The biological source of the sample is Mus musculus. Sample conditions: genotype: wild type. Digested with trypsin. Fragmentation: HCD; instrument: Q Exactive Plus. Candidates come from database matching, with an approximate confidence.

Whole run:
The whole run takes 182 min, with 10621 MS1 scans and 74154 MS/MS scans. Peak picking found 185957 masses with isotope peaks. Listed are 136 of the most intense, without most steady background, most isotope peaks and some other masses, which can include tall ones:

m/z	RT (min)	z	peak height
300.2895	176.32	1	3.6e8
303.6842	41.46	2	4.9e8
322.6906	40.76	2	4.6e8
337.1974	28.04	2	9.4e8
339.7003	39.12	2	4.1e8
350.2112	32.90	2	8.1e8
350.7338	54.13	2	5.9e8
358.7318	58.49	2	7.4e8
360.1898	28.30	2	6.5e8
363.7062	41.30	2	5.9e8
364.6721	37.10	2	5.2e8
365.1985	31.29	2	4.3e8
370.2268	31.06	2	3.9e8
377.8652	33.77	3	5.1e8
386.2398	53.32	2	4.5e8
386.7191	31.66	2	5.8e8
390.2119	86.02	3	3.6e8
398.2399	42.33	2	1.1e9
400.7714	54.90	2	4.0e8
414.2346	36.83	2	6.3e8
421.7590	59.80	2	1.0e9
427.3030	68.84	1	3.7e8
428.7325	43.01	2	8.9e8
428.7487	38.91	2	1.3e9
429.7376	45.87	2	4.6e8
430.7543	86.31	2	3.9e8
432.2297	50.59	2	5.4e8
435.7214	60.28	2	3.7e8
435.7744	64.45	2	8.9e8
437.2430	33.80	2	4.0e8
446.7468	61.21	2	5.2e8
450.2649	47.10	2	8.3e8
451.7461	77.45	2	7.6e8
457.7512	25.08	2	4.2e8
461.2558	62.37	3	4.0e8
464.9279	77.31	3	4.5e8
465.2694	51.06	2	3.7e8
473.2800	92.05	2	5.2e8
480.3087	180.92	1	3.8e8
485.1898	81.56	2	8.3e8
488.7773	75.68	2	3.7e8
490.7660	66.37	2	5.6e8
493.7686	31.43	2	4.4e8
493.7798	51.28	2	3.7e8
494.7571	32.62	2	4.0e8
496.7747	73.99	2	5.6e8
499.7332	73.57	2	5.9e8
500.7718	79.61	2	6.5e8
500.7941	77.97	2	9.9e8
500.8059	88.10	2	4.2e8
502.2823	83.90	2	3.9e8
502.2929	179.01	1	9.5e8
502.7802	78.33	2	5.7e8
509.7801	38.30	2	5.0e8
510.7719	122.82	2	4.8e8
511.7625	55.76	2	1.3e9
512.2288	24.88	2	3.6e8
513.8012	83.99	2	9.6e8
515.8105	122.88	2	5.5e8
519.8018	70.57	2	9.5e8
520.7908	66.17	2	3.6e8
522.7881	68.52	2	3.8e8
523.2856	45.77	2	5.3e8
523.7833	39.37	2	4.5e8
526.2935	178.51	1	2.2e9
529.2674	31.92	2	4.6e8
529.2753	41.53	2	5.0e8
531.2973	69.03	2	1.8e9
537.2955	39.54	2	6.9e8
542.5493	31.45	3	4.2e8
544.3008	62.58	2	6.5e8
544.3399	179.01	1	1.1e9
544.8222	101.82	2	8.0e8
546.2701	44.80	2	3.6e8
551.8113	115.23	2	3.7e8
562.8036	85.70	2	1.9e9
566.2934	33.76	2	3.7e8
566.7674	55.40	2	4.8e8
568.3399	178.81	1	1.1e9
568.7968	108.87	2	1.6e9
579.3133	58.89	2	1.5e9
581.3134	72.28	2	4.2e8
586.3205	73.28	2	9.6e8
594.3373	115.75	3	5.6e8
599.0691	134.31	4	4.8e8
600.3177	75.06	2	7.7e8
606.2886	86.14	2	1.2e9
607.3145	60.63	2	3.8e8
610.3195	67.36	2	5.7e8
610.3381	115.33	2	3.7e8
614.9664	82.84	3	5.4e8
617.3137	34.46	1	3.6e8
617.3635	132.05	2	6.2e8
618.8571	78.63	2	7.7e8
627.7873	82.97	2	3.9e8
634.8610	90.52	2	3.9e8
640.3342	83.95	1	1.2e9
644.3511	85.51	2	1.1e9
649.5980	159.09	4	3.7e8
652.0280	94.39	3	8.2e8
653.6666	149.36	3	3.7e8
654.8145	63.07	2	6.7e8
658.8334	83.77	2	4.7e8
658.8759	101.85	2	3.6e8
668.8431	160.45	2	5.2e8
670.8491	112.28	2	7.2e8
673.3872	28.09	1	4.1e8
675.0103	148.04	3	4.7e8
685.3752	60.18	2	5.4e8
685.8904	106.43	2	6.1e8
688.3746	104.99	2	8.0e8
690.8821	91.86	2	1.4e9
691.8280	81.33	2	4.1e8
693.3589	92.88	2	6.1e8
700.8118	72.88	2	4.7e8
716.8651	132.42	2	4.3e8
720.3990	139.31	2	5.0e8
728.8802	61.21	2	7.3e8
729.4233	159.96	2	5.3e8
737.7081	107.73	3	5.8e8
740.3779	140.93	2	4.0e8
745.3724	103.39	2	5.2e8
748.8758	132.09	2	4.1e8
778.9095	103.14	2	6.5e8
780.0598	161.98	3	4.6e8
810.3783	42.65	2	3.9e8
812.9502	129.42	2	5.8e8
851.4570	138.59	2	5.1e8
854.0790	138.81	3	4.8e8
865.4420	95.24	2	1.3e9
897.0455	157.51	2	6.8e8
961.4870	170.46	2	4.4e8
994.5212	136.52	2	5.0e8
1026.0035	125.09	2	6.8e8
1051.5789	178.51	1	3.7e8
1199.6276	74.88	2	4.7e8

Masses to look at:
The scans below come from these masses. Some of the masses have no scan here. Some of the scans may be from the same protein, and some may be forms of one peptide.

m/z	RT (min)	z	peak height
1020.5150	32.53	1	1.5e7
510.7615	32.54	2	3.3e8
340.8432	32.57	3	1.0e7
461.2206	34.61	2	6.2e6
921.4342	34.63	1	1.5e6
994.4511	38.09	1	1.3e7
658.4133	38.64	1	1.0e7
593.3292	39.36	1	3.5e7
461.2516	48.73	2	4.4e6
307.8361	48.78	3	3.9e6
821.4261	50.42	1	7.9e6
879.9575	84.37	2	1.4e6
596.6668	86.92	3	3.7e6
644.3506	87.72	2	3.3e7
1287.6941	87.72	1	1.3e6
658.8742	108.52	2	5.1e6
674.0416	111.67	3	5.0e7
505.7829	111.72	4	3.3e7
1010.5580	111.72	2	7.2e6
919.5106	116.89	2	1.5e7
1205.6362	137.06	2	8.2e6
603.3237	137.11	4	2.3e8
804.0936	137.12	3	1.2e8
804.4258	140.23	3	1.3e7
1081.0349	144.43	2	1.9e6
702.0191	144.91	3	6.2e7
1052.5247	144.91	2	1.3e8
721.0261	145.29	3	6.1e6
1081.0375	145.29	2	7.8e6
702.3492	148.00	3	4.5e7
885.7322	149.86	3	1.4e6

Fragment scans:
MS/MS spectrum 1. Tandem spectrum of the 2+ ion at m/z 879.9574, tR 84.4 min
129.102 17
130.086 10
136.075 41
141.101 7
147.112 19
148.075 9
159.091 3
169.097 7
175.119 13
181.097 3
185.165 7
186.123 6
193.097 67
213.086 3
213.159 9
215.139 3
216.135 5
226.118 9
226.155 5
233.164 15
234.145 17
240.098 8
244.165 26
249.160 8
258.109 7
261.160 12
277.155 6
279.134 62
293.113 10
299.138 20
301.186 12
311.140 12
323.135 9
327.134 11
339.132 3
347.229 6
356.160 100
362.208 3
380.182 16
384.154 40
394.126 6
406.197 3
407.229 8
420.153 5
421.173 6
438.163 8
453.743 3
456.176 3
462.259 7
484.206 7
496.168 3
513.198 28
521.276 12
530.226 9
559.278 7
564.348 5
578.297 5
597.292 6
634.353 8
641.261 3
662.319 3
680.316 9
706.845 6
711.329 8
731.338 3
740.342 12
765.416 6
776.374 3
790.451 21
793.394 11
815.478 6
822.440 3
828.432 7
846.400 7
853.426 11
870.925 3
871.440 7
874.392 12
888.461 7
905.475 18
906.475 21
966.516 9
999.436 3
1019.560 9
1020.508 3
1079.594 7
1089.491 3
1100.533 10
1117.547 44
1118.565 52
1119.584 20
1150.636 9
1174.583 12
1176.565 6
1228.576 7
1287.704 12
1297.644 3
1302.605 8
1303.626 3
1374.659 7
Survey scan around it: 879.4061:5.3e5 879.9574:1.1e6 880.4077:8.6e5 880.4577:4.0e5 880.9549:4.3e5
Candidates:
#1 DNGK[+57.0215]HALIIYDDLSK (70%)
Protein: ATP synthase F(1) complex subunit alpha, mitochondrial (Atp5f1a, Q03265), if the peptide is right
Assignments: 147.112: y1, 234.145: y2, 347.229: y3, 462.259: y4, 740.342: y6, 853.426: y7, 966.516: y8, 1079.594: y9, 1150.636: y10, 1287.704: y11, 765.416: y13²⁺, 822.440: y14²⁺, 680.316: b6, 793.394: b7, 906.475: b8, 453.743: b8²⁺, 1019.560: b9, 1297.644: b11, 706.845: b12²⁺, 129.102: y1-H2O, 130.086: y1-NH3, 216.135: y2-H2O, 559.278: y5-H2O, 776.374: b7-NH3, 888.461: b8-H2O, 871.440: parent-NH3²⁺, 394.126: internal YDD, 136.075: imm. Y

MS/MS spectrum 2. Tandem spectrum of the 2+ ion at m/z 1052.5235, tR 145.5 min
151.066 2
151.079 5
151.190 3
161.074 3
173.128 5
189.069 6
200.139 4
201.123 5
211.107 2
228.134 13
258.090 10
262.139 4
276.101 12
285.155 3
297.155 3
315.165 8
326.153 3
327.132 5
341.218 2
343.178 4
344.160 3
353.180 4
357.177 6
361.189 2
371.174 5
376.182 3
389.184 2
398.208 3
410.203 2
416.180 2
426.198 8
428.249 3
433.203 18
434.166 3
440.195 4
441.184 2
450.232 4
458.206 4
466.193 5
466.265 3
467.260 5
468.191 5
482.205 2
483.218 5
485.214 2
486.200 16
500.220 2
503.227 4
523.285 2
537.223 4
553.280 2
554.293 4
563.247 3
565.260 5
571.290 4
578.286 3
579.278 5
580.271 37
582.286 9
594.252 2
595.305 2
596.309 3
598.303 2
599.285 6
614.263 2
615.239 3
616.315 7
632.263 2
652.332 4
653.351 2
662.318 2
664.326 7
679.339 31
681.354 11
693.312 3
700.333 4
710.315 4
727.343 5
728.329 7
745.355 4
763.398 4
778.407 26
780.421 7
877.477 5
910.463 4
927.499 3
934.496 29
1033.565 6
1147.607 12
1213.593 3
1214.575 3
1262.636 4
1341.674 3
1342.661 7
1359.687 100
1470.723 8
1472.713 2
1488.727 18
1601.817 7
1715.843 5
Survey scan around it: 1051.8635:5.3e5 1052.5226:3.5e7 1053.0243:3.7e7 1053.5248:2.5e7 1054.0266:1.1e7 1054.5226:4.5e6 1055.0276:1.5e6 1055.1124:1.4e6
Candidates:
#1 GMSLNLEPDNVGVVVFGNDK (99%)
Protein: ATP synthase F(1) complex subunit alpha, mitochondrial (Atp5f1a, Q03265)
Assignments: 262.139: y2, 376.182: y3, 433.203: y4, 580.271: y5, 679.339: y6, 778.407: y7, 877.477: y8, 934.496: y9, 1033.565: y10, 1147.607: y11, 1262.636: y12, 1359.687: y13, 1488.727: y14, 1601.817: y15, 1715.843: y16, 189.069: b2, 276.101: b3, 389.184: b4, 503.227: b5, 616.315: b6, 745.355: b7, 416.180: y4-NH3, 563.247: y5-NH3, 662.318: y6-NH3, 1341.674: y13-H2O, 1342.661: y13-NH3, 1470.723: y14-H2O, 258.090: b3-H2O, 371.174: b4-H2O, 485.214: b5-H2O, 486.200: b5-NH3, 598.303: b6-H2O, 599.285: b6-NH3, 727.343: b7-H2O, 728.329: b7-NH3, 161.074: a2, 361.189: a4, 173.128: internal SL-CO, 200.139: internal LN-CO, 201.123: internal SL, 228.134: internal LN, 297.155: internal SLN-H2O, 315.165: internal SLN, 327.132: internal PDN, 341.218: internal LNL, 357.177: internal NLE, 426.198: internal PDNV, 428.249: internal SLNL, 434.166: internal FGND, 483.218: internal PDNVG, 582.286: internal PDNVGV

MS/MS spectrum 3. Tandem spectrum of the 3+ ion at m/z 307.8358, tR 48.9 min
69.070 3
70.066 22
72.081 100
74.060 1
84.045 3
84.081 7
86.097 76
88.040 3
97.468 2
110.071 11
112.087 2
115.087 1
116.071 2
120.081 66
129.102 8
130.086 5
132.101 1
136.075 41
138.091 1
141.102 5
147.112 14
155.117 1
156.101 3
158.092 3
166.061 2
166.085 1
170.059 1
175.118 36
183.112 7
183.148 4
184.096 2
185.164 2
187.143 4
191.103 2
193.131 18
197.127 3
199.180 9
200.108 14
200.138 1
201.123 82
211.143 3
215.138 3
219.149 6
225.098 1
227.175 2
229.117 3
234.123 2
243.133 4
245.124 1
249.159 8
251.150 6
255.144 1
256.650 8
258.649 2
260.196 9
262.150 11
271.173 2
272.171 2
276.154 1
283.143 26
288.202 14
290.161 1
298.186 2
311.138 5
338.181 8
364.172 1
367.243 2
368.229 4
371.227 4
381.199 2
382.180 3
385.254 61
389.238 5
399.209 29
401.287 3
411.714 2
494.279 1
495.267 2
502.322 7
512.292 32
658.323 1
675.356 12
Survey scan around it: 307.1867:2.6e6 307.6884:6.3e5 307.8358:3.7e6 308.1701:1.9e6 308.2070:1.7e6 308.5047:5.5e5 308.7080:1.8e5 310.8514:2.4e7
Candidates:
#1 VFYLHSR (99%)
Protein: ATP synthase F(1) complex subunit alpha, mitochondrial (Atp5f1a, Q03265)
Assignments: 175.118: y1, 262.150: y2, 399.209: y3, 200.108: y3²⁺, 512.292: y4, 256.650: y4²⁺, 675.356: y5, 338.181: y5²⁺, 411.714: y6²⁺, 158.092: y1-NH3, 245.124: y2-NH3, 381.199: y3-H2O, 382.180: y3-NH3, 191.103: y3-H2O²⁺, 494.279: y4-H2O, 495.267: y4-NH3, 658.323: y5-NH3, 219.149: a2, 225.098: internal HS, 251.150: internal LH, 283.143: internal FY-CO, 311.138: internal FY, 72.081: imm. V, 86.097: imm. L/I, 110.071: imm. H, 112.087: imm. R-NH3, 120.081: imm. F, 136.075: imm. Y

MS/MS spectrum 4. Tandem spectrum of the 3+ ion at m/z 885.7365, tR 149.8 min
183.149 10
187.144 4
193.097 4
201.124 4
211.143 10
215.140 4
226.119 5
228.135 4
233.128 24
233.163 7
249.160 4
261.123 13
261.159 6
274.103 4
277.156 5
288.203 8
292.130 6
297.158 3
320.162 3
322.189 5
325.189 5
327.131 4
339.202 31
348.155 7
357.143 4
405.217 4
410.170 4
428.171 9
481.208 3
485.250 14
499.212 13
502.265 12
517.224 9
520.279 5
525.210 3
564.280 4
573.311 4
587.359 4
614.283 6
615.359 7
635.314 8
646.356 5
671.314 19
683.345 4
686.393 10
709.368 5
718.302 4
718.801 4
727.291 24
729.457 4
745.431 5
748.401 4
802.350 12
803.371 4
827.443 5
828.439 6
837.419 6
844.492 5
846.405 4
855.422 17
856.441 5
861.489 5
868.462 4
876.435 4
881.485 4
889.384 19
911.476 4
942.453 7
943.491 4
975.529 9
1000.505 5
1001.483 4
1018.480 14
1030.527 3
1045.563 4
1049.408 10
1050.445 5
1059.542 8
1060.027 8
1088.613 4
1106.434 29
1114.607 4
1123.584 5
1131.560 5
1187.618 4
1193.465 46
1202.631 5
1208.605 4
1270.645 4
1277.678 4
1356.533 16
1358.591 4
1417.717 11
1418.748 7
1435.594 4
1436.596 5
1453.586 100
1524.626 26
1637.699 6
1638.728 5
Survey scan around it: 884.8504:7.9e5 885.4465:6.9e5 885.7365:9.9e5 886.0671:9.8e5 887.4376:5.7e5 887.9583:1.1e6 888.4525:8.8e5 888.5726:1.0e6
Candidates:
#1 TASDAAPLQYLAPYSGC[+57.0215]SMGEYFR (99%)
Protein: ATP synthase F(1) complex subunit alpha, mitochondrial (Atp5f1a, Q03265)
Assignments: 322.189: y2, 485.250: y3, 671.314: y5, 802.350: y6, 889.384: y7, 1049.408: y8, 525.210: y8²⁺, 1106.434: y9, 1193.465: y10, 1356.533: y11, 1453.586: y12, 727.291: y12²⁺, 1524.626: y13, 1637.699: y14, 517.224: b6, 614.283: b7, 855.422: b9, 1018.480: b10, 1131.560: b11, 1435.594: y12-H2O, 718.302: y12-H2O²⁺, 357.143: b4-H2O, 428.171: b5-H2O, 499.212: b6-H2O, 837.419: b9-H2O, 183.149: internal PL-CO, 211.143: internal PL, 233.128: internal PY-CO, 249.160: internal YL-CO, 261.123: internal PY, 274.103: internal ASD, 277.156: internal YL, 292.130: internal QY, 339.202: internal PLQ, 348.155: internal PYS, 502.265: internal PLQY, 718.801: y12-H2O²⁺ 13C, 1436.596: y12-H2O 13C

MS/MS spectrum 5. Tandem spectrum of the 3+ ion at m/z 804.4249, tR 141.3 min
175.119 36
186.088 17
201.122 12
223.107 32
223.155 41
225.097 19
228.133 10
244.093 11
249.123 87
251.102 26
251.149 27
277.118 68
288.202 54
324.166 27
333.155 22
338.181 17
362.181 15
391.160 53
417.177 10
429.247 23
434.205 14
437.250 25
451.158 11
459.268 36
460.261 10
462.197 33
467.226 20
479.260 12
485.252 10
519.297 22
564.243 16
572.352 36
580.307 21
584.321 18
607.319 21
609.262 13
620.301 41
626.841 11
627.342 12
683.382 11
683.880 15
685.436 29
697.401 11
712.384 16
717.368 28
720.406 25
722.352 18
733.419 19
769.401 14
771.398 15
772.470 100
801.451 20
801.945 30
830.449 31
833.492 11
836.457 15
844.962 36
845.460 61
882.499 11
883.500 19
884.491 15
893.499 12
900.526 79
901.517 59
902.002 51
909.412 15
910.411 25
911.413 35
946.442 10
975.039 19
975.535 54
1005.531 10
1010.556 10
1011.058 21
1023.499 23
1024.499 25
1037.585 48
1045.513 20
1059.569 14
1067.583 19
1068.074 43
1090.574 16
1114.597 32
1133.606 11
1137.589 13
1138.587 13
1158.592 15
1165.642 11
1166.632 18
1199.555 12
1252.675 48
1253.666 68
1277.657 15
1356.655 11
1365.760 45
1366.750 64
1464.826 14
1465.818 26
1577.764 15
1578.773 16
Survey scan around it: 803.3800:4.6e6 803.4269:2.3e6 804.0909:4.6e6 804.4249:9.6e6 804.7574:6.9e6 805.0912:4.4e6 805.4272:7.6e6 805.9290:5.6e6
Candidates:
#1 FENAFLSHVISQHQSLLGNIR selected as M+1 (55%)
#2 FENAFLSHVISQ[+0.9840]HQSLLGNIR (35%)
A deamidated peptide is hard to tell from a heavier isotope of the unmodified one.
Protein: ATP synthase F(1) complex subunit alpha, mitochondrial (Atp5f1a, Q03265)
Assignments, taking the likeliest candidate: 175.119: y1, 288.202: y2, 459.268: y4, 572.352: y5, 685.436: y6, 772.470: y7, 900.526: y8, 1037.585: y9, 519.297: y9²⁺, 1165.642: y10, 1252.675: y11, 626.841: y11²⁺, 1365.760: y12, 683.382: y12²⁺, 1464.826: y13, 801.451: y14²⁺, 844.962: y15²⁺, 975.039: y17²⁺, 1010.556: y18²⁺, 1067.583: y19²⁺, 277.118: b2, 391.160: b3, 462.197: b4, 609.262: b5, 722.352: b6, 946.442: b8, 1045.513: b9, 1158.592: b10, 883.500: y8-NH3, 836.457: y15-NH3²⁺, 1356.655: b12-NH3, 249.123: a2, 434.205: a4, 186.088: internal NA, 201.122: internal LS, 225.097: internal SH, 228.133: internal NI, 244.093: internal EN, 324.166: internal SHV, 333.155: internal NAF, 338.181: internal LSH, 437.250: internal LSHV, 485.252: internal FLSH, 627.342: y11²⁺ 13C, 683.880: y12²⁺ 13C, 845.460: y15²⁺ 13C, 975.535: y17²⁺ 13C, 1011.058: y18²⁺ 13C, 1465.818: y13 13C

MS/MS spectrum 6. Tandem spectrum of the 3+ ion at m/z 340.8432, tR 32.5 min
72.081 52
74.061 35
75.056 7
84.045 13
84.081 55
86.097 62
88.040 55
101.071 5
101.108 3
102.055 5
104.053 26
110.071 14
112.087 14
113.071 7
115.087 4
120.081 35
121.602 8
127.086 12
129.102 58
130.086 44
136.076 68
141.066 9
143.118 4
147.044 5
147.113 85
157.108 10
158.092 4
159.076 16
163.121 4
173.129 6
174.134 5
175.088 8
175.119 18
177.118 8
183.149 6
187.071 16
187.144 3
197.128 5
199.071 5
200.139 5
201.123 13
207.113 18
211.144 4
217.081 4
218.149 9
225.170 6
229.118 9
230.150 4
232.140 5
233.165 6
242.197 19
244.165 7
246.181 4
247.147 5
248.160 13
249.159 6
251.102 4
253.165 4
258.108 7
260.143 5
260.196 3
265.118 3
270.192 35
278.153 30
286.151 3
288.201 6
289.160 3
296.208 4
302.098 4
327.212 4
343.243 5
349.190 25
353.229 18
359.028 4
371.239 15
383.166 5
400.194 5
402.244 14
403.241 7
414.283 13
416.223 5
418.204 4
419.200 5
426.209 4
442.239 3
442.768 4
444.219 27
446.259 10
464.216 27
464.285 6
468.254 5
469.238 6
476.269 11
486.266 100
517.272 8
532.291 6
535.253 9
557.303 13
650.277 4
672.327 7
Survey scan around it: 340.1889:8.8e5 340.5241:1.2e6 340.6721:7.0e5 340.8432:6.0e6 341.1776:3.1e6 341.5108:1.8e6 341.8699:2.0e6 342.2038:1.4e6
Candidates:
#1 RLTDADAMK (99%)
Protein: ATP synthase F(1) complex subunit alpha, mitochondrial (Atp5f1a, Q03265)
Assignments: 147.113: y1, 74.061: y1²⁺, 278.153: y2, 349.190: y3, 464.216: y4, 535.253: y5, 650.277: y6, 270.192: b2, 371.239: b3, 486.266: b4, 557.303: b5, 672.327: b6, 129.102: y1-H2O, 130.086: y1-NH3, 260.143: y2-H2O, 253.165: b2-NH3, 127.086: b2-NH3²⁺, 353.229: b3-H2O, 177.118: b3-H2O²⁺, 468.254: b4-H2O, 469.238: b4-NH3, 242.197: a2, 343.243: a3, 159.076: internal DA-CO, 187.071: internal DA, 199.071: internal TD-H2O, 217.081: internal TD, 258.108: internal ADA, 302.098: internal DAD, 84.081: imm. K-NH3, 86.097: imm. L/I, 88.040: imm. D, 101.108: imm. K, 104.053: imm. M, 112.087: imm. R-NH3

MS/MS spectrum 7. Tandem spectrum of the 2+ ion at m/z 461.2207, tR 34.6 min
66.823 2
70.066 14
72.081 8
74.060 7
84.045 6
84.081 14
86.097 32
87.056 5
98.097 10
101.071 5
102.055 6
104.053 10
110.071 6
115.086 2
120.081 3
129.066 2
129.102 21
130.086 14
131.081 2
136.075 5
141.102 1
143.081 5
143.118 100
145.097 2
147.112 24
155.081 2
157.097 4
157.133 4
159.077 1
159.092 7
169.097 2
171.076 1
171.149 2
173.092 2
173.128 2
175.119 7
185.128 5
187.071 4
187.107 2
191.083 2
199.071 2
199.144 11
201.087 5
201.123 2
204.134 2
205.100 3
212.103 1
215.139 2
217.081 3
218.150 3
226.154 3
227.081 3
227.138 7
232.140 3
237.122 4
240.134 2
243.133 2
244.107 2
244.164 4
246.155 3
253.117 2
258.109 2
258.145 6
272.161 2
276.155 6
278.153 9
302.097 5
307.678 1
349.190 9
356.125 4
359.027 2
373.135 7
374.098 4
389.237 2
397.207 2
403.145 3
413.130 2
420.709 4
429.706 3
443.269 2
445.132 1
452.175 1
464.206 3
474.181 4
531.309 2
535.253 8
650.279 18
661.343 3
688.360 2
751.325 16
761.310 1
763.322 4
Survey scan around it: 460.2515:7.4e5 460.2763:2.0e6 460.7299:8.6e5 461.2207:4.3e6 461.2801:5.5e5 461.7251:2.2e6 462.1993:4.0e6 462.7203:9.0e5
Relative to scan 6, this peptide measures about 99.08 Da lighter. The peaks in common include scan 6's y1, y2, y3, y5 and y6. Moved by the same mass: scan 6's b3 to 272.161 (b2 here).
Candidates:
#1 [+57.0215]-LTDADAMK (85%)
Protein: ATP synthase F(1) complex subunit alpha, mitochondrial (Atp5f1a, Q03265)
Assignments: 147.112: y1, 278.153: y2, 349.190: y3, 535.253: y5, 650.279: y6, 751.325: y7, 272.161: b2, 129.102: y1-H2O, 130.086: y1-NH3, 143.118: a1, 244.164: a2, 159.077: internal DA-CO, 187.071: internal DA, 199.071: internal TD-H2O, 217.081: internal TD, 258.109: internal ADA, 302.097: internal DAD, 373.135: internal DADA, 403.145: internal TDAD, 74.060: imm. T, 84.081: imm. K-NH3, 86.097: imm. L/I, 104.053: imm. M

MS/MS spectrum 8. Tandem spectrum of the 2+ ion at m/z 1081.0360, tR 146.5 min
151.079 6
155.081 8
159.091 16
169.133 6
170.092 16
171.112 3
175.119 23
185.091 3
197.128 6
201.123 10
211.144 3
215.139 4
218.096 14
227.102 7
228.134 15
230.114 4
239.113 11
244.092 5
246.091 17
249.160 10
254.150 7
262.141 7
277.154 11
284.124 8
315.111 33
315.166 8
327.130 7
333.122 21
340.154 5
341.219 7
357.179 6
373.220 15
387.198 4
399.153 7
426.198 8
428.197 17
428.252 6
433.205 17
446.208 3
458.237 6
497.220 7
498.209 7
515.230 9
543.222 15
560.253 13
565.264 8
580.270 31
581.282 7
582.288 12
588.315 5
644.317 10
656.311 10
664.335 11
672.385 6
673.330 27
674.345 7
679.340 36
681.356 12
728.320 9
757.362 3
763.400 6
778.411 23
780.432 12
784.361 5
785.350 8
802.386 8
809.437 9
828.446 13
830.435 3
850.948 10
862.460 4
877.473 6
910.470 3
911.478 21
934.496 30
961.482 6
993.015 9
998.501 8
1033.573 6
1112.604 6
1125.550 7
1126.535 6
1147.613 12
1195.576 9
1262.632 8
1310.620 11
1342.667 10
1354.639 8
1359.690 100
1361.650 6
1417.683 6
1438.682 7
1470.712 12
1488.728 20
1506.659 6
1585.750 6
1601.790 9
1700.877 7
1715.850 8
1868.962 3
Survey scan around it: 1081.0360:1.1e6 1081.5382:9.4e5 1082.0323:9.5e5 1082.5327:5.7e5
Compared with scan 2, this peptide measures about 57.03 Da heavier. Shared peaks include that scan's y9, y10, y11, y12, y13, y14, y15 and y16. Moved by the same mass: scan 2's b2 to 246.091, b3 to 333.122, b4 to 446.208, b5 to 560.253, b6 to 673.330.
Candidates:
#1 [+57.0215]-GMSLNLEPDNVGVVVFGNDK (60%)
#2 GM[+57.0215]SLNLEPDNVGVVVFGNDK (10%)
These differ only in where the modification sits.
Protein: ATP synthase F(1) complex subunit alpha, mitochondrial (Atp5f1a, Q03265), if the peptide is right
Assignments, taking the likeliest candidate: 262.141: y2, 433.205: y4, 580.270: y5, 679.340: y6, 778.411: y7, 877.473: y8, 934.496: y9, 1033.573: y10, 1147.613: y11, 1262.632: y12, 1359.690: y13, 1488.728: y14, 1601.790: y15, 1715.850: y16, 246.091: b2, 333.122: b3, 446.208: b4, 560.253: b5, 673.330: b6, 802.386: b7, 1342.667: y13-NH3, 1470.712: y14-H2O, 315.111: b3-H2O, 428.197: b4-H2O, 543.222: b5-NH3, 656.311: b6-NH3, 784.361: b7-H2O, 785.350: b7-NH3, 218.096: a2, 201.123: internal SL, 227.102: internal EP, 228.134: internal LN, 315.166: internal SLN, 327.130: internal PDN, 341.219: internal LNL, 357.179: internal NLE, 426.198: internal PDNV, 428.252: internal SLNL, 582.288: internal PDNVGV

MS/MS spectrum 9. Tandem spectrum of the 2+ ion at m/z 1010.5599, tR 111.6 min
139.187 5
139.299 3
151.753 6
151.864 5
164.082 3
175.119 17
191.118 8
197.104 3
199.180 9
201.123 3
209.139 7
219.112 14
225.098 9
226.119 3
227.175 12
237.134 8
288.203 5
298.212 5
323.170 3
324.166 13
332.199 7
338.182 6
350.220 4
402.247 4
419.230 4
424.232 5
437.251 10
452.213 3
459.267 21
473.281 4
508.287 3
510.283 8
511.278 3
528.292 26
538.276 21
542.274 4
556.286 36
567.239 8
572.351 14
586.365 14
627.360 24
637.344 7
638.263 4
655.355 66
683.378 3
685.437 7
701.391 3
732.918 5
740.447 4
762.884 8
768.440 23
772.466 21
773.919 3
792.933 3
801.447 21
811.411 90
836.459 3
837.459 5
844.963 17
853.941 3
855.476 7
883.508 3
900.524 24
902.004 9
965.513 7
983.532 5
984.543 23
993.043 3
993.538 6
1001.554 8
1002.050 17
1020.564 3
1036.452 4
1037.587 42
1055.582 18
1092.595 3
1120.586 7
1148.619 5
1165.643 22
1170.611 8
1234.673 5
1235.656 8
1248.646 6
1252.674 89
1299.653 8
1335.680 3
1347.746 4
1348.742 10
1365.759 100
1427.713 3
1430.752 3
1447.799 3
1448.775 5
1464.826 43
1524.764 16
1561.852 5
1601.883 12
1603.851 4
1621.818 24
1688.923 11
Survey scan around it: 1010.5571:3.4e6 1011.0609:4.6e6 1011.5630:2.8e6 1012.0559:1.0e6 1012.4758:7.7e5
Candidates:
#1 AFLSHVISQHQSLLGNIR (99%)
Protein: ATP synthase F(1) complex subunit alpha, mitochondrial (Atp5f1a, Q03265)
Assignments: 175.119: y1, 288.203: y2, 402.247: y3, 459.267: y4, 572.351: y5, 685.437: y6, 772.466: y7, 900.524: y8, 1037.587: y9, 1165.643: y10, 1252.674: y11, 1365.759: y12, 683.378: y12²⁺, 1464.826: y13, 732.918: y13²⁺, 1601.883: y14, 801.447: y14²⁺, 1688.923: y15, 844.963: y15²⁺, 219.112: b2, 332.199: b3, 419.230: b4, 556.286: b5, 655.355: b6, 768.440: b7, 855.476: b8, 983.532: b9, 1120.586: b10, 1248.646: b11, 1335.680: b12, 1448.775: b13, 1561.852: b14, 1020.564: y9-NH3, 1148.619: y10-NH3, 1234.673: y11-H2O, 1235.656: y11-NH3, 1347.746: y12-H2O, 1348.742: y12-NH3, 1447.799: y13-NH3, 792.933: y14-NH3²⁺, 538.276: b5-H2O, 637.344: b6-H2O, 837.459: b8-H2O, 965.513: b9-H2O, 1430.752: b13-H2O, 191.118: a2, 528.292: a5, 627.360: a6, 740.447: a7, 1092.595: a10, 1001.554: parent-H2O²⁺, 1002.050: parent-NH3²⁺, 197.104: internal SH-CO, 199.180: internal LL-CO, 201.123: internal LS, 209.139: internal HV-CO, 225.098: internal SH, 227.175: internal LL, 237.134: internal HV, 324.166: internal SHV, 338.182: internal LSH, 350.220: internal HVI, 437.251: internal LSHV

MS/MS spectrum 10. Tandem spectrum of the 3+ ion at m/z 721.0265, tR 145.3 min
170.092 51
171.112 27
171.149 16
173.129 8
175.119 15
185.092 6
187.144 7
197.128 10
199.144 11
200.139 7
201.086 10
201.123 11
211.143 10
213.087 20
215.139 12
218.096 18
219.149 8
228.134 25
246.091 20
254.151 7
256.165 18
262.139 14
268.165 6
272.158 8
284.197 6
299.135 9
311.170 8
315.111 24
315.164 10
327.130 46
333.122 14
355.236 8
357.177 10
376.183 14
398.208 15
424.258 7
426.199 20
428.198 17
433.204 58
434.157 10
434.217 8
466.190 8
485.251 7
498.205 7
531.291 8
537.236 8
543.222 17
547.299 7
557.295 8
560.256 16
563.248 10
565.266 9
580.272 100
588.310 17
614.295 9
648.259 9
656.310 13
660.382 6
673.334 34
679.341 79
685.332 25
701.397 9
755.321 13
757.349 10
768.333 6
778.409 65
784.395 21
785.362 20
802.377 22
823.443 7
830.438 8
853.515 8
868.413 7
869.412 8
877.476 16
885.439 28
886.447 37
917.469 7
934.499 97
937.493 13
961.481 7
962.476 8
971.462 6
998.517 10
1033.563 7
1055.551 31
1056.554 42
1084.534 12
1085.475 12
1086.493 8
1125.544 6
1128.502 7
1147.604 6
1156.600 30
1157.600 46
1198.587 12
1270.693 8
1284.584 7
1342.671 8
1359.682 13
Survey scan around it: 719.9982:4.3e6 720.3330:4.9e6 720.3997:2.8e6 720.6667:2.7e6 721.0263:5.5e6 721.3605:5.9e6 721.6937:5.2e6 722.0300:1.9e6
Relative to scan 2, the neutral mass is about 57.03 Da heavier. Shared peaks include scan 2's y5, y6, y7, y8, y9, y10, y11 and y13. Moved by the same mass: scan 2's b2 to 246.091, b3 to 333.122, b6 to 673.334, b7 to 802.377.
Candidates:
#1 [+57.0215]-GMSLNLEPDNVGVVVFGNDK (60%)
#2 GM[+57.0215]SLNLEPDNVGVVVFGNDK (10%)
These differ only in where the modification sits.
Protein: ATP synthase F(1) complex subunit alpha, mitochondrial (Atp5f1a, Q03265), if the peptide is right
Assignments, taking the likeliest candidate: 262.139: y2, 376.183: y3, 433.204: y4, 580.272: y5, 679.341: y6, 778.409: y7, 877.476: y8, 934.499: y9, 1033.563: y10, 1147.604: y11, 1359.682: y13, 246.091: b2, 333.122: b3, 673.334: b6, 802.377: b7, 1128.502: b10, 1284.584: b12, 563.248: y5-NH3, 917.469: y9-NH3, 1342.671: y13-NH3, 315.111: b3-H2O, 428.198: b4-H2O, 543.222: b5-NH3, 656.310: b6-NH3, 218.096: a2, 171.149: internal VV-CO, 173.129: internal SL-CO, 185.092: internal PD-CO, 199.144: internal VV, 200.139: internal LN-CO, 201.123: internal SL, 213.087: internal PD, 228.134: internal LN, 256.165: internal VGV, 315.164: internal SLN, 327.130: internal PDN, 355.236: internal VGVV, 357.177: internal NLE, 426.199: internal PDNV

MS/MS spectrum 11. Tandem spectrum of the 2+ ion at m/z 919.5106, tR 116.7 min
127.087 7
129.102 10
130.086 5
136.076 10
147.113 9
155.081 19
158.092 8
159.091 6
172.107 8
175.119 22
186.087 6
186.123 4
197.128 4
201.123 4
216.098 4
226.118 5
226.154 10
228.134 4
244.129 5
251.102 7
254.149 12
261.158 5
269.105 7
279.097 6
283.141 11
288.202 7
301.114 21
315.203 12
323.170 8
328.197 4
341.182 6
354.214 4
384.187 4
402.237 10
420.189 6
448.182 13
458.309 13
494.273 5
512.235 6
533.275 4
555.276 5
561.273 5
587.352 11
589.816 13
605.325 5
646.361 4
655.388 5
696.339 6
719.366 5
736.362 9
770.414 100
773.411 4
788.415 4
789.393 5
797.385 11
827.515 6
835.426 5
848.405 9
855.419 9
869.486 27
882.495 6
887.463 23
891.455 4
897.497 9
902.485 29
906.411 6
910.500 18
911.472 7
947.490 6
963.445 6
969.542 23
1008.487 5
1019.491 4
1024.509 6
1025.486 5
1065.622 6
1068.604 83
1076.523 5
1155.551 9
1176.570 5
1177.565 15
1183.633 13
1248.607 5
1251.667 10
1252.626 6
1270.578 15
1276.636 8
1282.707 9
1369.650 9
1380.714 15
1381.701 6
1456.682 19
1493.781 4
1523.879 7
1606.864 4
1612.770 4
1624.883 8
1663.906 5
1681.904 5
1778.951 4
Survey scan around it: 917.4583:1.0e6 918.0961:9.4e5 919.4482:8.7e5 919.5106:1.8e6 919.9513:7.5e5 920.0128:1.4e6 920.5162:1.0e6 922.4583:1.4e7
Candidates: not identified

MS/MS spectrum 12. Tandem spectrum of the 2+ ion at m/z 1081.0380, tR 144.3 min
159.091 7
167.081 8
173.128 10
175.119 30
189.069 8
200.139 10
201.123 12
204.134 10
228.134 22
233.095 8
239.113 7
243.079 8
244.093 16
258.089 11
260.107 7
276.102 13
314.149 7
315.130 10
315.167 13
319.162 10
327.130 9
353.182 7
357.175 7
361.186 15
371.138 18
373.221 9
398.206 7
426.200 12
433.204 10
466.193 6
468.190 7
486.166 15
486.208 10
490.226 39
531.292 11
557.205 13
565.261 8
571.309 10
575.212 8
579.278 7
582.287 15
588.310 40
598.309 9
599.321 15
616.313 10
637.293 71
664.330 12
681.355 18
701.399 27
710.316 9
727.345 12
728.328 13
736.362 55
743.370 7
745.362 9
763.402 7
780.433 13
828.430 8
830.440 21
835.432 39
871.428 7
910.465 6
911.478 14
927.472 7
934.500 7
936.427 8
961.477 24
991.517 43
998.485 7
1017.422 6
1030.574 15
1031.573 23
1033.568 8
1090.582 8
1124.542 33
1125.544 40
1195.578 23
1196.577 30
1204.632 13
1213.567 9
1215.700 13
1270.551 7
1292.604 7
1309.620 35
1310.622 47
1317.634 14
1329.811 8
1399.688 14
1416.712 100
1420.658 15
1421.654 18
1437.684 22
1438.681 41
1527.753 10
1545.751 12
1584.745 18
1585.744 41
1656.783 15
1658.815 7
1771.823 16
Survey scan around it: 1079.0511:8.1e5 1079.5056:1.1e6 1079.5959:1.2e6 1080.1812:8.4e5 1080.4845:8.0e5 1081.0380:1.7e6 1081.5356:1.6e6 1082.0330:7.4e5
Relative to scan 2, the neutral mass is about 57.03 Da heavier. The peaks in common include that scan's b2, b3, b6 and b7. Shifted by that mass: that scan's y2 to 319.162, y3 to 433.204, y4 to 490.226, y5 to 637.293, y6 to 736.362.
Candidates:
#1 GMSLNLEPDNVGVVVFGNDK[+57.0215] (60%)
#2 GMSLNLEPDNVGVVVFGND[+57.0215]K (15%)
These differ only in where the modification sits.
Protein: ATP synthase F(1) complex subunit alpha, mitochondrial (Atp5f1a, Q03265), if the peptide is right
Assignments, taking the likeliest candidate: 204.134: y1, 319.162: y2, 433.204: y3, 490.226: y4, 637.293: y5, 736.362: y6, 835.432: y7, 934.500: y8, 991.517: y9, 1090.582: y10, 1204.632: y11, 1416.712: y13, 1545.751: y14, 189.069: b2, 276.102: b3, 616.313: b6, 745.362: b7, 1399.688: y13-NH3, 1527.753: y14-H2O, 258.089: b3-H2O, 486.208: b5-NH3, 598.309: b6-H2O, 727.345: b7-H2O, 728.328: b7-NH3, 1309.620: b13-NH3, 315.167: internal SLN, 327.130: internal PDN, 357.175: internal NLE, 426.200: internal PDNV, 582.287: internal PDNVGV, 1310.622: b13-NH3 13C

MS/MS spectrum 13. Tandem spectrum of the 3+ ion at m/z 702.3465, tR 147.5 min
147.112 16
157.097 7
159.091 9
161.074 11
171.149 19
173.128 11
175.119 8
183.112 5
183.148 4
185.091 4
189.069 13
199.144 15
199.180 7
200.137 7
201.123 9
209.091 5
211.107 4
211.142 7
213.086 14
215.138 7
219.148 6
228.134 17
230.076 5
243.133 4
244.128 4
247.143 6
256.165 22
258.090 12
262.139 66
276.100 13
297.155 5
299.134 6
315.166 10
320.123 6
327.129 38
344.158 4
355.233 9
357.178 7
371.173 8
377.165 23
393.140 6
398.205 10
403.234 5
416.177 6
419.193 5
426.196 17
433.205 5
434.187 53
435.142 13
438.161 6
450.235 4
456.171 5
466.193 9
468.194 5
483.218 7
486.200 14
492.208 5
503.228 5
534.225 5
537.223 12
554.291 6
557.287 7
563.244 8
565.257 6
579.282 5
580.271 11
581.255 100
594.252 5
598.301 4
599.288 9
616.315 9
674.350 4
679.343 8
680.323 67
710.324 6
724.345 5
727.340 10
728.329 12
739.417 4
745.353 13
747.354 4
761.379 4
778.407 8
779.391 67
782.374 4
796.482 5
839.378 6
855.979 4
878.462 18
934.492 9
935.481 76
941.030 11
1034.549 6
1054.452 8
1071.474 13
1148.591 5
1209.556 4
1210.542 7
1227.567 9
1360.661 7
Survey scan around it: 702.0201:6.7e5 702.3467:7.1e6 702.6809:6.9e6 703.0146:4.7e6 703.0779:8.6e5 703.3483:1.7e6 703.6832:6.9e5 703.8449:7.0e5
Relative to scan 2, this peptide measures about 0.99 Da heavier. Shared peaks include scan 2's b2, b3, b5, b6, b7 and y2. Moved by the same mass: scan 2's y3 to 377.165, y4 to 434.187, y5 to 581.255, y6 to 680.323, y7 to 779.391.
Candidates:
#1 GMSLNLEPDNVGVVVFGN[+0.9840]DK (99%)
Protein: ATP synthase F(1) complex subunit alpha, mitochondrial (Atp5f1a, Q03265)
Assignments: 147.112: y1, 262.139: y2, 377.165: y3, 434.187: y4, 581.255: y5, 680.323: y6, 779.391: y7, 878.462: y8, 935.481: y9, 1034.549: y10, 1148.591: y11, 1360.661: y13, 189.069: b2, 276.100: b3, 503.228: b5, 616.315: b6, 745.353: b7, 1071.474: b10, 1227.567: b12, 244.128: y2-H2O, 416.177: y4-H2O, 563.244: y5-H2O, 761.379: y7-H2O, 258.090: b3-H2O, 371.173: b4-H2O, 486.200: b5-NH3, 598.301: b6-H2O, 599.288: b6-NH3, 727.340: b7-H2O, 728.329: b7-NH3, 1054.452: b10-NH3, 1209.556: b12-H2O, 1210.542: b12-NH3, 161.074: a2, 157.097: internal VG, 171.149: internal VV-CO, 173.128: internal SL-CO, 183.112: internal SL-H2O, 185.091: internal PD-CO, 199.144: internal VV, 200.137: internal LN-CO, 201.123: internal SL, 213.086: internal PD, 215.138: internal LE-CO, 219.148: internal VF-CO, 228.134: internal LN, 230.076: internal DN, 243.133: internal LE, 247.143: internal VF, 256.165: internal VGV, 297.155: internal SLN-H2O, 315.166: internal SLN, 320.123: internal FGN[+0.9840], 327.129: internal PDN, 355.233: internal VGVV, 357.178: internal NLE, 403.234: internal VVFG, 419.193: internal VFGN[+0.9840], 426.196: internal PDNV, 456.171: internal EPDN, 483.218: internal PDNVG

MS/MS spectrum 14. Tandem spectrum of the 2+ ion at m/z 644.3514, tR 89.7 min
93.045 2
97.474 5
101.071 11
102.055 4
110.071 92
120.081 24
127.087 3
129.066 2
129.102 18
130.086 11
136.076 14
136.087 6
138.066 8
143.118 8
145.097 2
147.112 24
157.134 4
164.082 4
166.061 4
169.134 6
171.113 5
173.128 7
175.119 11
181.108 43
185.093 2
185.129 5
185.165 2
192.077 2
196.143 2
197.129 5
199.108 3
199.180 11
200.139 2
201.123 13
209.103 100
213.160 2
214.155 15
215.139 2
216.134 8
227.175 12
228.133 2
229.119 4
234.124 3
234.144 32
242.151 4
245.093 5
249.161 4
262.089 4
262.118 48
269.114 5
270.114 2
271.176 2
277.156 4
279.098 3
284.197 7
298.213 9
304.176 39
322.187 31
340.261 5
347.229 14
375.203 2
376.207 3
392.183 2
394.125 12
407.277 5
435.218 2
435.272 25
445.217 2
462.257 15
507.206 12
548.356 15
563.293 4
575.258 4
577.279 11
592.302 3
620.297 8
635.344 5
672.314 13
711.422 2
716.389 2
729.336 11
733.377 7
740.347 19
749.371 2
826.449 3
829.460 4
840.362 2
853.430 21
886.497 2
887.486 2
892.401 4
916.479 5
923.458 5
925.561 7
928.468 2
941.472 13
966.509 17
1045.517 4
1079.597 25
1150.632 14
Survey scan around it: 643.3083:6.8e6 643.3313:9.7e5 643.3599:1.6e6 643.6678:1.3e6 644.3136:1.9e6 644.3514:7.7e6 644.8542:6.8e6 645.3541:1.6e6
Candidates:
#1 HALIIYDDLSK (99%)
Protein: ATP synthase F(1) complex subunit alpha, mitochondrial (Atp5f1a, Q03265)
Assignments: 147.112: y1, 234.144: y2, 347.229: y3, 462.257: y4, 577.279: y5, 740.347: y6, 853.430: y7, 966.509: y8, 1079.597: y9, 1150.632: y10, 209.103: b2, 322.187: b3, 435.272: b4, 548.356: b5, 711.422: b6, 826.449: b7, 941.472: b8, 129.102: y1-H2O, 130.086: y1-NH3, 216.134: y2-H2O, 304.176: b3-H2O, 923.458: b8-H2O, 181.108: a2, 407.277: a4, 635.344: parent-H2O²⁺, 157.134: internal AL-CO, 173.128: internal LS-CO, 185.129: internal AL, 199.180: internal LI-CO, 201.123: internal LS, 227.175: internal LI, 229.119: internal DL, 249.161: internal IY-CO, 277.156: internal IY, 279.098: internal YD, 298.213: internal ALI, 340.261: internal LII, 392.183: internal IYD, 394.125: internal YDD, 507.206: internal IYDD, 110.071: imm. H, 136.076: imm. Y

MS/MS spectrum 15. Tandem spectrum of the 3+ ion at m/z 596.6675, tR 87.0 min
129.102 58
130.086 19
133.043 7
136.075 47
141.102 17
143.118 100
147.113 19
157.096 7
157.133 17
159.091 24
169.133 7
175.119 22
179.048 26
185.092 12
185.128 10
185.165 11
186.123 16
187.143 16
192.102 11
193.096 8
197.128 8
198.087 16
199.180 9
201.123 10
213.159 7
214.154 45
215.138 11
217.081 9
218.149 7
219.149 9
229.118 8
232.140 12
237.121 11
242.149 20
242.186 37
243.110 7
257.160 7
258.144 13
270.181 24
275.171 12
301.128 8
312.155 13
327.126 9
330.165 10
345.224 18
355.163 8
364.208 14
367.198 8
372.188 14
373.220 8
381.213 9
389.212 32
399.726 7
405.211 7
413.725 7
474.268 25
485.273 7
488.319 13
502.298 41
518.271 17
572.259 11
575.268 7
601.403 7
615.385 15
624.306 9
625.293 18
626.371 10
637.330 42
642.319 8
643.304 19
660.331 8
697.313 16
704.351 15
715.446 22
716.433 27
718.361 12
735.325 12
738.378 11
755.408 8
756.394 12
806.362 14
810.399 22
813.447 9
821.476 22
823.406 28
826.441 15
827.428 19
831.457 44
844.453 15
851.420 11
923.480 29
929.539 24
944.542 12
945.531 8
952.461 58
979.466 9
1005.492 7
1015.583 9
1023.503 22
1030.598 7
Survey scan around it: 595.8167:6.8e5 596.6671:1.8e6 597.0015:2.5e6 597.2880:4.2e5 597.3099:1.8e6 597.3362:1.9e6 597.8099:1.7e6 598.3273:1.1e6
Candidates:
#1 [+57.0215]-QTGKTSIAIDTIINQK (35%)
#2 QTGK[+57.0215]TSIAIDTIINQK (25%)
These differ only in where the modification sits.
Protein: ATP synthase F(1) complex subunit alpha, mitochondrial (Atp5f1a, Q03265), if the peptide is right
Assignments, taking the likeliest candidate: 147.113: y1, 275.171: y2, 389.212: y3, 502.298: y4, 615.385: y5, 716.433: y6, 831.457: y7, 944.542: y8, 1015.583: y9, 660.331: b6, 844.453: b8, 129.102: y1-H2O, 130.086: y1-NH3, 257.160: y2-H2O, 258.144: y2-NH3, 372.188: y3-NH3, 485.273: y4-NH3, 813.447: y7-H2O, 327.126: b3-NH3, 642.319: b6-H2O, 643.304: b6-NH3, 755.408: b7-H2O, 756.394: b7-NH3, 826.441: b8-H2O, 827.428: b8-NH3, 413.725: b8-H2O²⁺, 312.155: internal IDT-H2O, 330.165: internal IDT

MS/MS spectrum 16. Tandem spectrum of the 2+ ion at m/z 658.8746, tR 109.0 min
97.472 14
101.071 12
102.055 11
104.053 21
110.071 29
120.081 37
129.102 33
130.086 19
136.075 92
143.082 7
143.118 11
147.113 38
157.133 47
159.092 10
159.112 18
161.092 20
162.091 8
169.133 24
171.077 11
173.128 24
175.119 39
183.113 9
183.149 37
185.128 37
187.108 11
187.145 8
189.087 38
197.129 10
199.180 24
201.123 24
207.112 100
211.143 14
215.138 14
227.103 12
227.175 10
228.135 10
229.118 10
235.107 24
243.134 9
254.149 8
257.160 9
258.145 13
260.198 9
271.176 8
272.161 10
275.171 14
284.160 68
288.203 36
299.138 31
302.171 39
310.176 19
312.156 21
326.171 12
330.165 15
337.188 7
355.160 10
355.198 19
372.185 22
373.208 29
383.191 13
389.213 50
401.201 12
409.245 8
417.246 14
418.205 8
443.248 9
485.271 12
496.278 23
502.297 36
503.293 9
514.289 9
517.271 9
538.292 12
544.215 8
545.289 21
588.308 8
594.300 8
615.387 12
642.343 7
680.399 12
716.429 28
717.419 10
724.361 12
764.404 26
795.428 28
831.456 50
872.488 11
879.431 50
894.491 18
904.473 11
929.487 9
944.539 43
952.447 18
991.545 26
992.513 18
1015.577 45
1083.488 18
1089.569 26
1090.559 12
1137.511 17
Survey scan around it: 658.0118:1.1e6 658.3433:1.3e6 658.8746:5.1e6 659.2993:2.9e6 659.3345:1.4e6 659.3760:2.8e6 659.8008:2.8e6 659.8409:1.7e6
Candidates:
#1 TSIAIDTIINQK (99%)
Protein: ATP synthase F(1) complex subunit alpha, mitochondrial (Atp5f1a, Q03265)
Assignments: 147.113: y1, 275.171: y2, 389.213: y3, 502.297: y4, 615.387: y5, 716.429: y6, 831.456: y7, 944.539: y8, 1015.577: y9, 189.087: b2, 302.171: b3, 373.208: b4, 129.102: y1-H2O, 130.086: y1-NH3, 257.160: y2-H2O, 258.145: y2-NH3, 372.185: y3-NH3, 485.271: y4-NH3, 171.077: b2-H2O, 284.160: b3-H2O, 355.198: b4-H2O, 161.092: a2, 254.149: internal SIA-H2O, 272.161: internal SIA, 312.156: internal IDT-H2O, 330.165: internal IDT, 401.201: internal AIDT, 443.248: internal IDTI, 101.071: imm. Q

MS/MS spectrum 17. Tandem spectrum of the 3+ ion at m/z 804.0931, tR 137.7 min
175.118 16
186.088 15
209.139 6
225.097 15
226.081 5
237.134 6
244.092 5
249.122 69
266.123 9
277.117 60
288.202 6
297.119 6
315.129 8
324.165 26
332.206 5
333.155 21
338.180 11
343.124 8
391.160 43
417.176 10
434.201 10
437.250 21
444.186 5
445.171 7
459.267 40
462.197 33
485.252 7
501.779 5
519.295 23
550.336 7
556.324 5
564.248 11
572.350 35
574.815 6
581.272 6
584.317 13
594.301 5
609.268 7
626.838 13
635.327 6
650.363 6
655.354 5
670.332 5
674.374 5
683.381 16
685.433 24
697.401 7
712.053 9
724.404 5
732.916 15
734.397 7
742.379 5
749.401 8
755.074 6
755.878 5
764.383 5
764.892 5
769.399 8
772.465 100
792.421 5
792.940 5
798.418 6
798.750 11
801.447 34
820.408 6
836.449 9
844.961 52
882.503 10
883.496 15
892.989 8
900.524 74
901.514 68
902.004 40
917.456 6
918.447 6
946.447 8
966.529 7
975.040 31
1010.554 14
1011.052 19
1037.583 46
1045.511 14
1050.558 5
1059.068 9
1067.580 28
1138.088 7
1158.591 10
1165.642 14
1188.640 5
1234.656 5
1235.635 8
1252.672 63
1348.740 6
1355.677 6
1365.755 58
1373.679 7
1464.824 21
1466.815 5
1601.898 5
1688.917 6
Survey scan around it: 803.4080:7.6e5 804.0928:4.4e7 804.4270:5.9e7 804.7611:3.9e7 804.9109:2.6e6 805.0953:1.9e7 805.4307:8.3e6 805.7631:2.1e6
Relative to scan 9, the neutral mass is about 390.15 Da heavier. The peaks in common include scan 9's y11, y12, y12²⁺, y13, y13²⁺, y14²⁺, y15 and y15²⁺. Moved by the same mass: scan 9's b2 to 609.268 (b5 here), b5 to 946.447 (b8 here), b6 to 1045.511 (b9 here), b7 to 1158.591 (b10 here), b9 to 1373.679 (b12 here).
Candidates:
#1 FENAFLSHVISQHQSLLGNIR (99%)
Protein: ATP synthase F(1) complex subunit alpha, mitochondrial (Atp5f1a, Q03265)
Assignments: 175.118: y1, 288.202: y2, 459.267: y4, 572.350: y5, 685.433: y6, 772.465: y7, 900.524: y8, 1037.583: y9, 519.295: y9²⁺, 1165.642: y10, 1252.672: y11, 626.838: y11²⁺, 1365.755: y12, 683.381: y12²⁺, 1464.824: y13, 732.916: y13²⁺, 801.447: y14²⁺, 1688.917: y15, 844.961: y15²⁺, 975.040: y17²⁺, 1010.554: y18²⁺, 1067.580: y19²⁺, 712.053: y19³⁺, 277.117: b2, 391.160: b3, 462.197: b4, 609.268: b5, 946.447: b8, 1045.511: b9, 1158.591: b10, 1373.679: b12, 755.878: b13²⁺, 883.496: y8-NH3, 574.815: y10-NH3²⁺, 1234.656: y11-H2O, 1348.740: y12-NH3, 674.374: y12-H2O²⁺, 724.404: y13-NH3²⁺, 792.940: y14-NH3²⁺, 836.449: y15-NH3²⁺, 892.989: y16-NH3²⁺, 966.529: y17-NH3²⁺, 1059.068: y19-NH3²⁺, 444.186: b4-H2O, 445.171: b4-NH3, 1355.677: b12-H2O, 249.122: a2, 434.201: a4, 581.272: a5, 918.447: a8, 798.418: parent-NH3³⁺, 186.088: internal NA, 209.139: internal HV-CO, 225.097: internal SH, 226.081: internal EN-H2O, 237.134: internal HV, 244.092: internal EN, 266.123: internal QH, 297.119: internal ENA-H2O, 315.129: internal ENA, 324.165: internal SHV, 333.155: internal NAF, 338.180: internal LSH, 437.250: internal LSHV, 485.252: internal FLSH, 798.750: parent-NH3³⁺ 13C, 1011.052: y18²⁺ 13C

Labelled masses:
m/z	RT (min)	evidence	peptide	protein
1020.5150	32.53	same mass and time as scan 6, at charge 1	RLTDADAMK	Atp5f1a
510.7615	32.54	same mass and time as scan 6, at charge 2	RLTDADAMK	Atp5f1a
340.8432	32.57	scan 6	RLTDADAMK	Atp5f1a
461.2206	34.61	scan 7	[+57.0215]-LTDADAMK	Atp5f1a
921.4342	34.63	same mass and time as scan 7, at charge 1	[+57.0215]-LTDADAMK	Atp5f1a
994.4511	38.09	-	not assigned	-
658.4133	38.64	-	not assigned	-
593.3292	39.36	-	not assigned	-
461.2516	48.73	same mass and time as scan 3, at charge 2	VFYLHSR	Atp5f1a
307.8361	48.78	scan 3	VFYLHSR	Atp5f1a
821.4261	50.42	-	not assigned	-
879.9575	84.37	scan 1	DNGK[+57.0215]HALIIYDDLSK (uncertain)	Atp5f1a, if the peptide is right
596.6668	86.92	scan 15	[+57.0215]-QTGKTSIAIDTIINQK (only a guess)	Atp5f1a, if the peptide is right
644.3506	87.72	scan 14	HALIIYDDLSK	Atp5f1a
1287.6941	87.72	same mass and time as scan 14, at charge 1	HALIIYDDLSK	Atp5f1a
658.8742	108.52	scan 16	TSIAIDTIINQK	Atp5f1a
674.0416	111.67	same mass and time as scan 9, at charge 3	AFLSHVISQHQSLLGNIR	Atp5f1a
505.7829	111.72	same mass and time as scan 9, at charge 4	AFLSHVISQHQSLLGNIR	Atp5f1a
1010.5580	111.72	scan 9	AFLSHVISQHQSLLGNIR	Atp5f1a
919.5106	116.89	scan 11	not assigned	-
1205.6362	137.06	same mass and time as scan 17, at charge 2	FENAFLSHVISQHQSLLGNIR	Atp5f1a
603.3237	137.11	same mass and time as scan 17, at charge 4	FENAFLSHVISQHQSLLGNIR	Atp5f1a
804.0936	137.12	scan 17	FENAFLSHVISQHQSLLGNIR	Atp5f1a
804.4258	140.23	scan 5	FENAFLSHVISQHQSLLGNIR selected as M+1 (uncertain)	Atp5f1a
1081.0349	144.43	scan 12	GMSLNLEPDNVGVVVFGNDK[+57.0215] (uncertain)	Atp5f1a, if the peptide is right
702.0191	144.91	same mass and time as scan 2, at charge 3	GMSLNLEPDNVGVVVFGNDK	Atp5f1a
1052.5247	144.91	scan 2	GMSLNLEPDNVGVVVFGNDK	Atp5f1a
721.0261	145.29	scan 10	[+57.0215]-GMSLNLEPDNVGVVVFGNDK (uncertain)	Atp5f1a, if the peptide is right
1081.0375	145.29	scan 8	[+57.0215]-GMSLNLEPDNVGVVVFGNDK (uncertain)	Atp5f1a, if the peptide is right
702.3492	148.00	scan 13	GMSLNLEPDNVGVVVFGN[+0.9840]DK	Atp5f1a
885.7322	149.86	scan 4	TASDAAPLQYLAPYSGC[+57.0215]SMGEYFR	Atp5f1a

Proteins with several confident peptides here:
- Scans 2, 3, 4, 5, 6, 7, 9, 13, 14, 16 and 17: 9 peptides of ATP synthase F(1) complex subunit alpha, mitochondrial (Atp5f1a, Q03265). These scans cover residues 104-123, 219-230, 262-270, 278-301, 306-316, 341-347 and 507-527 of its 553 residues. Scans 1, 8, 10, 12 and 15 may belong here too.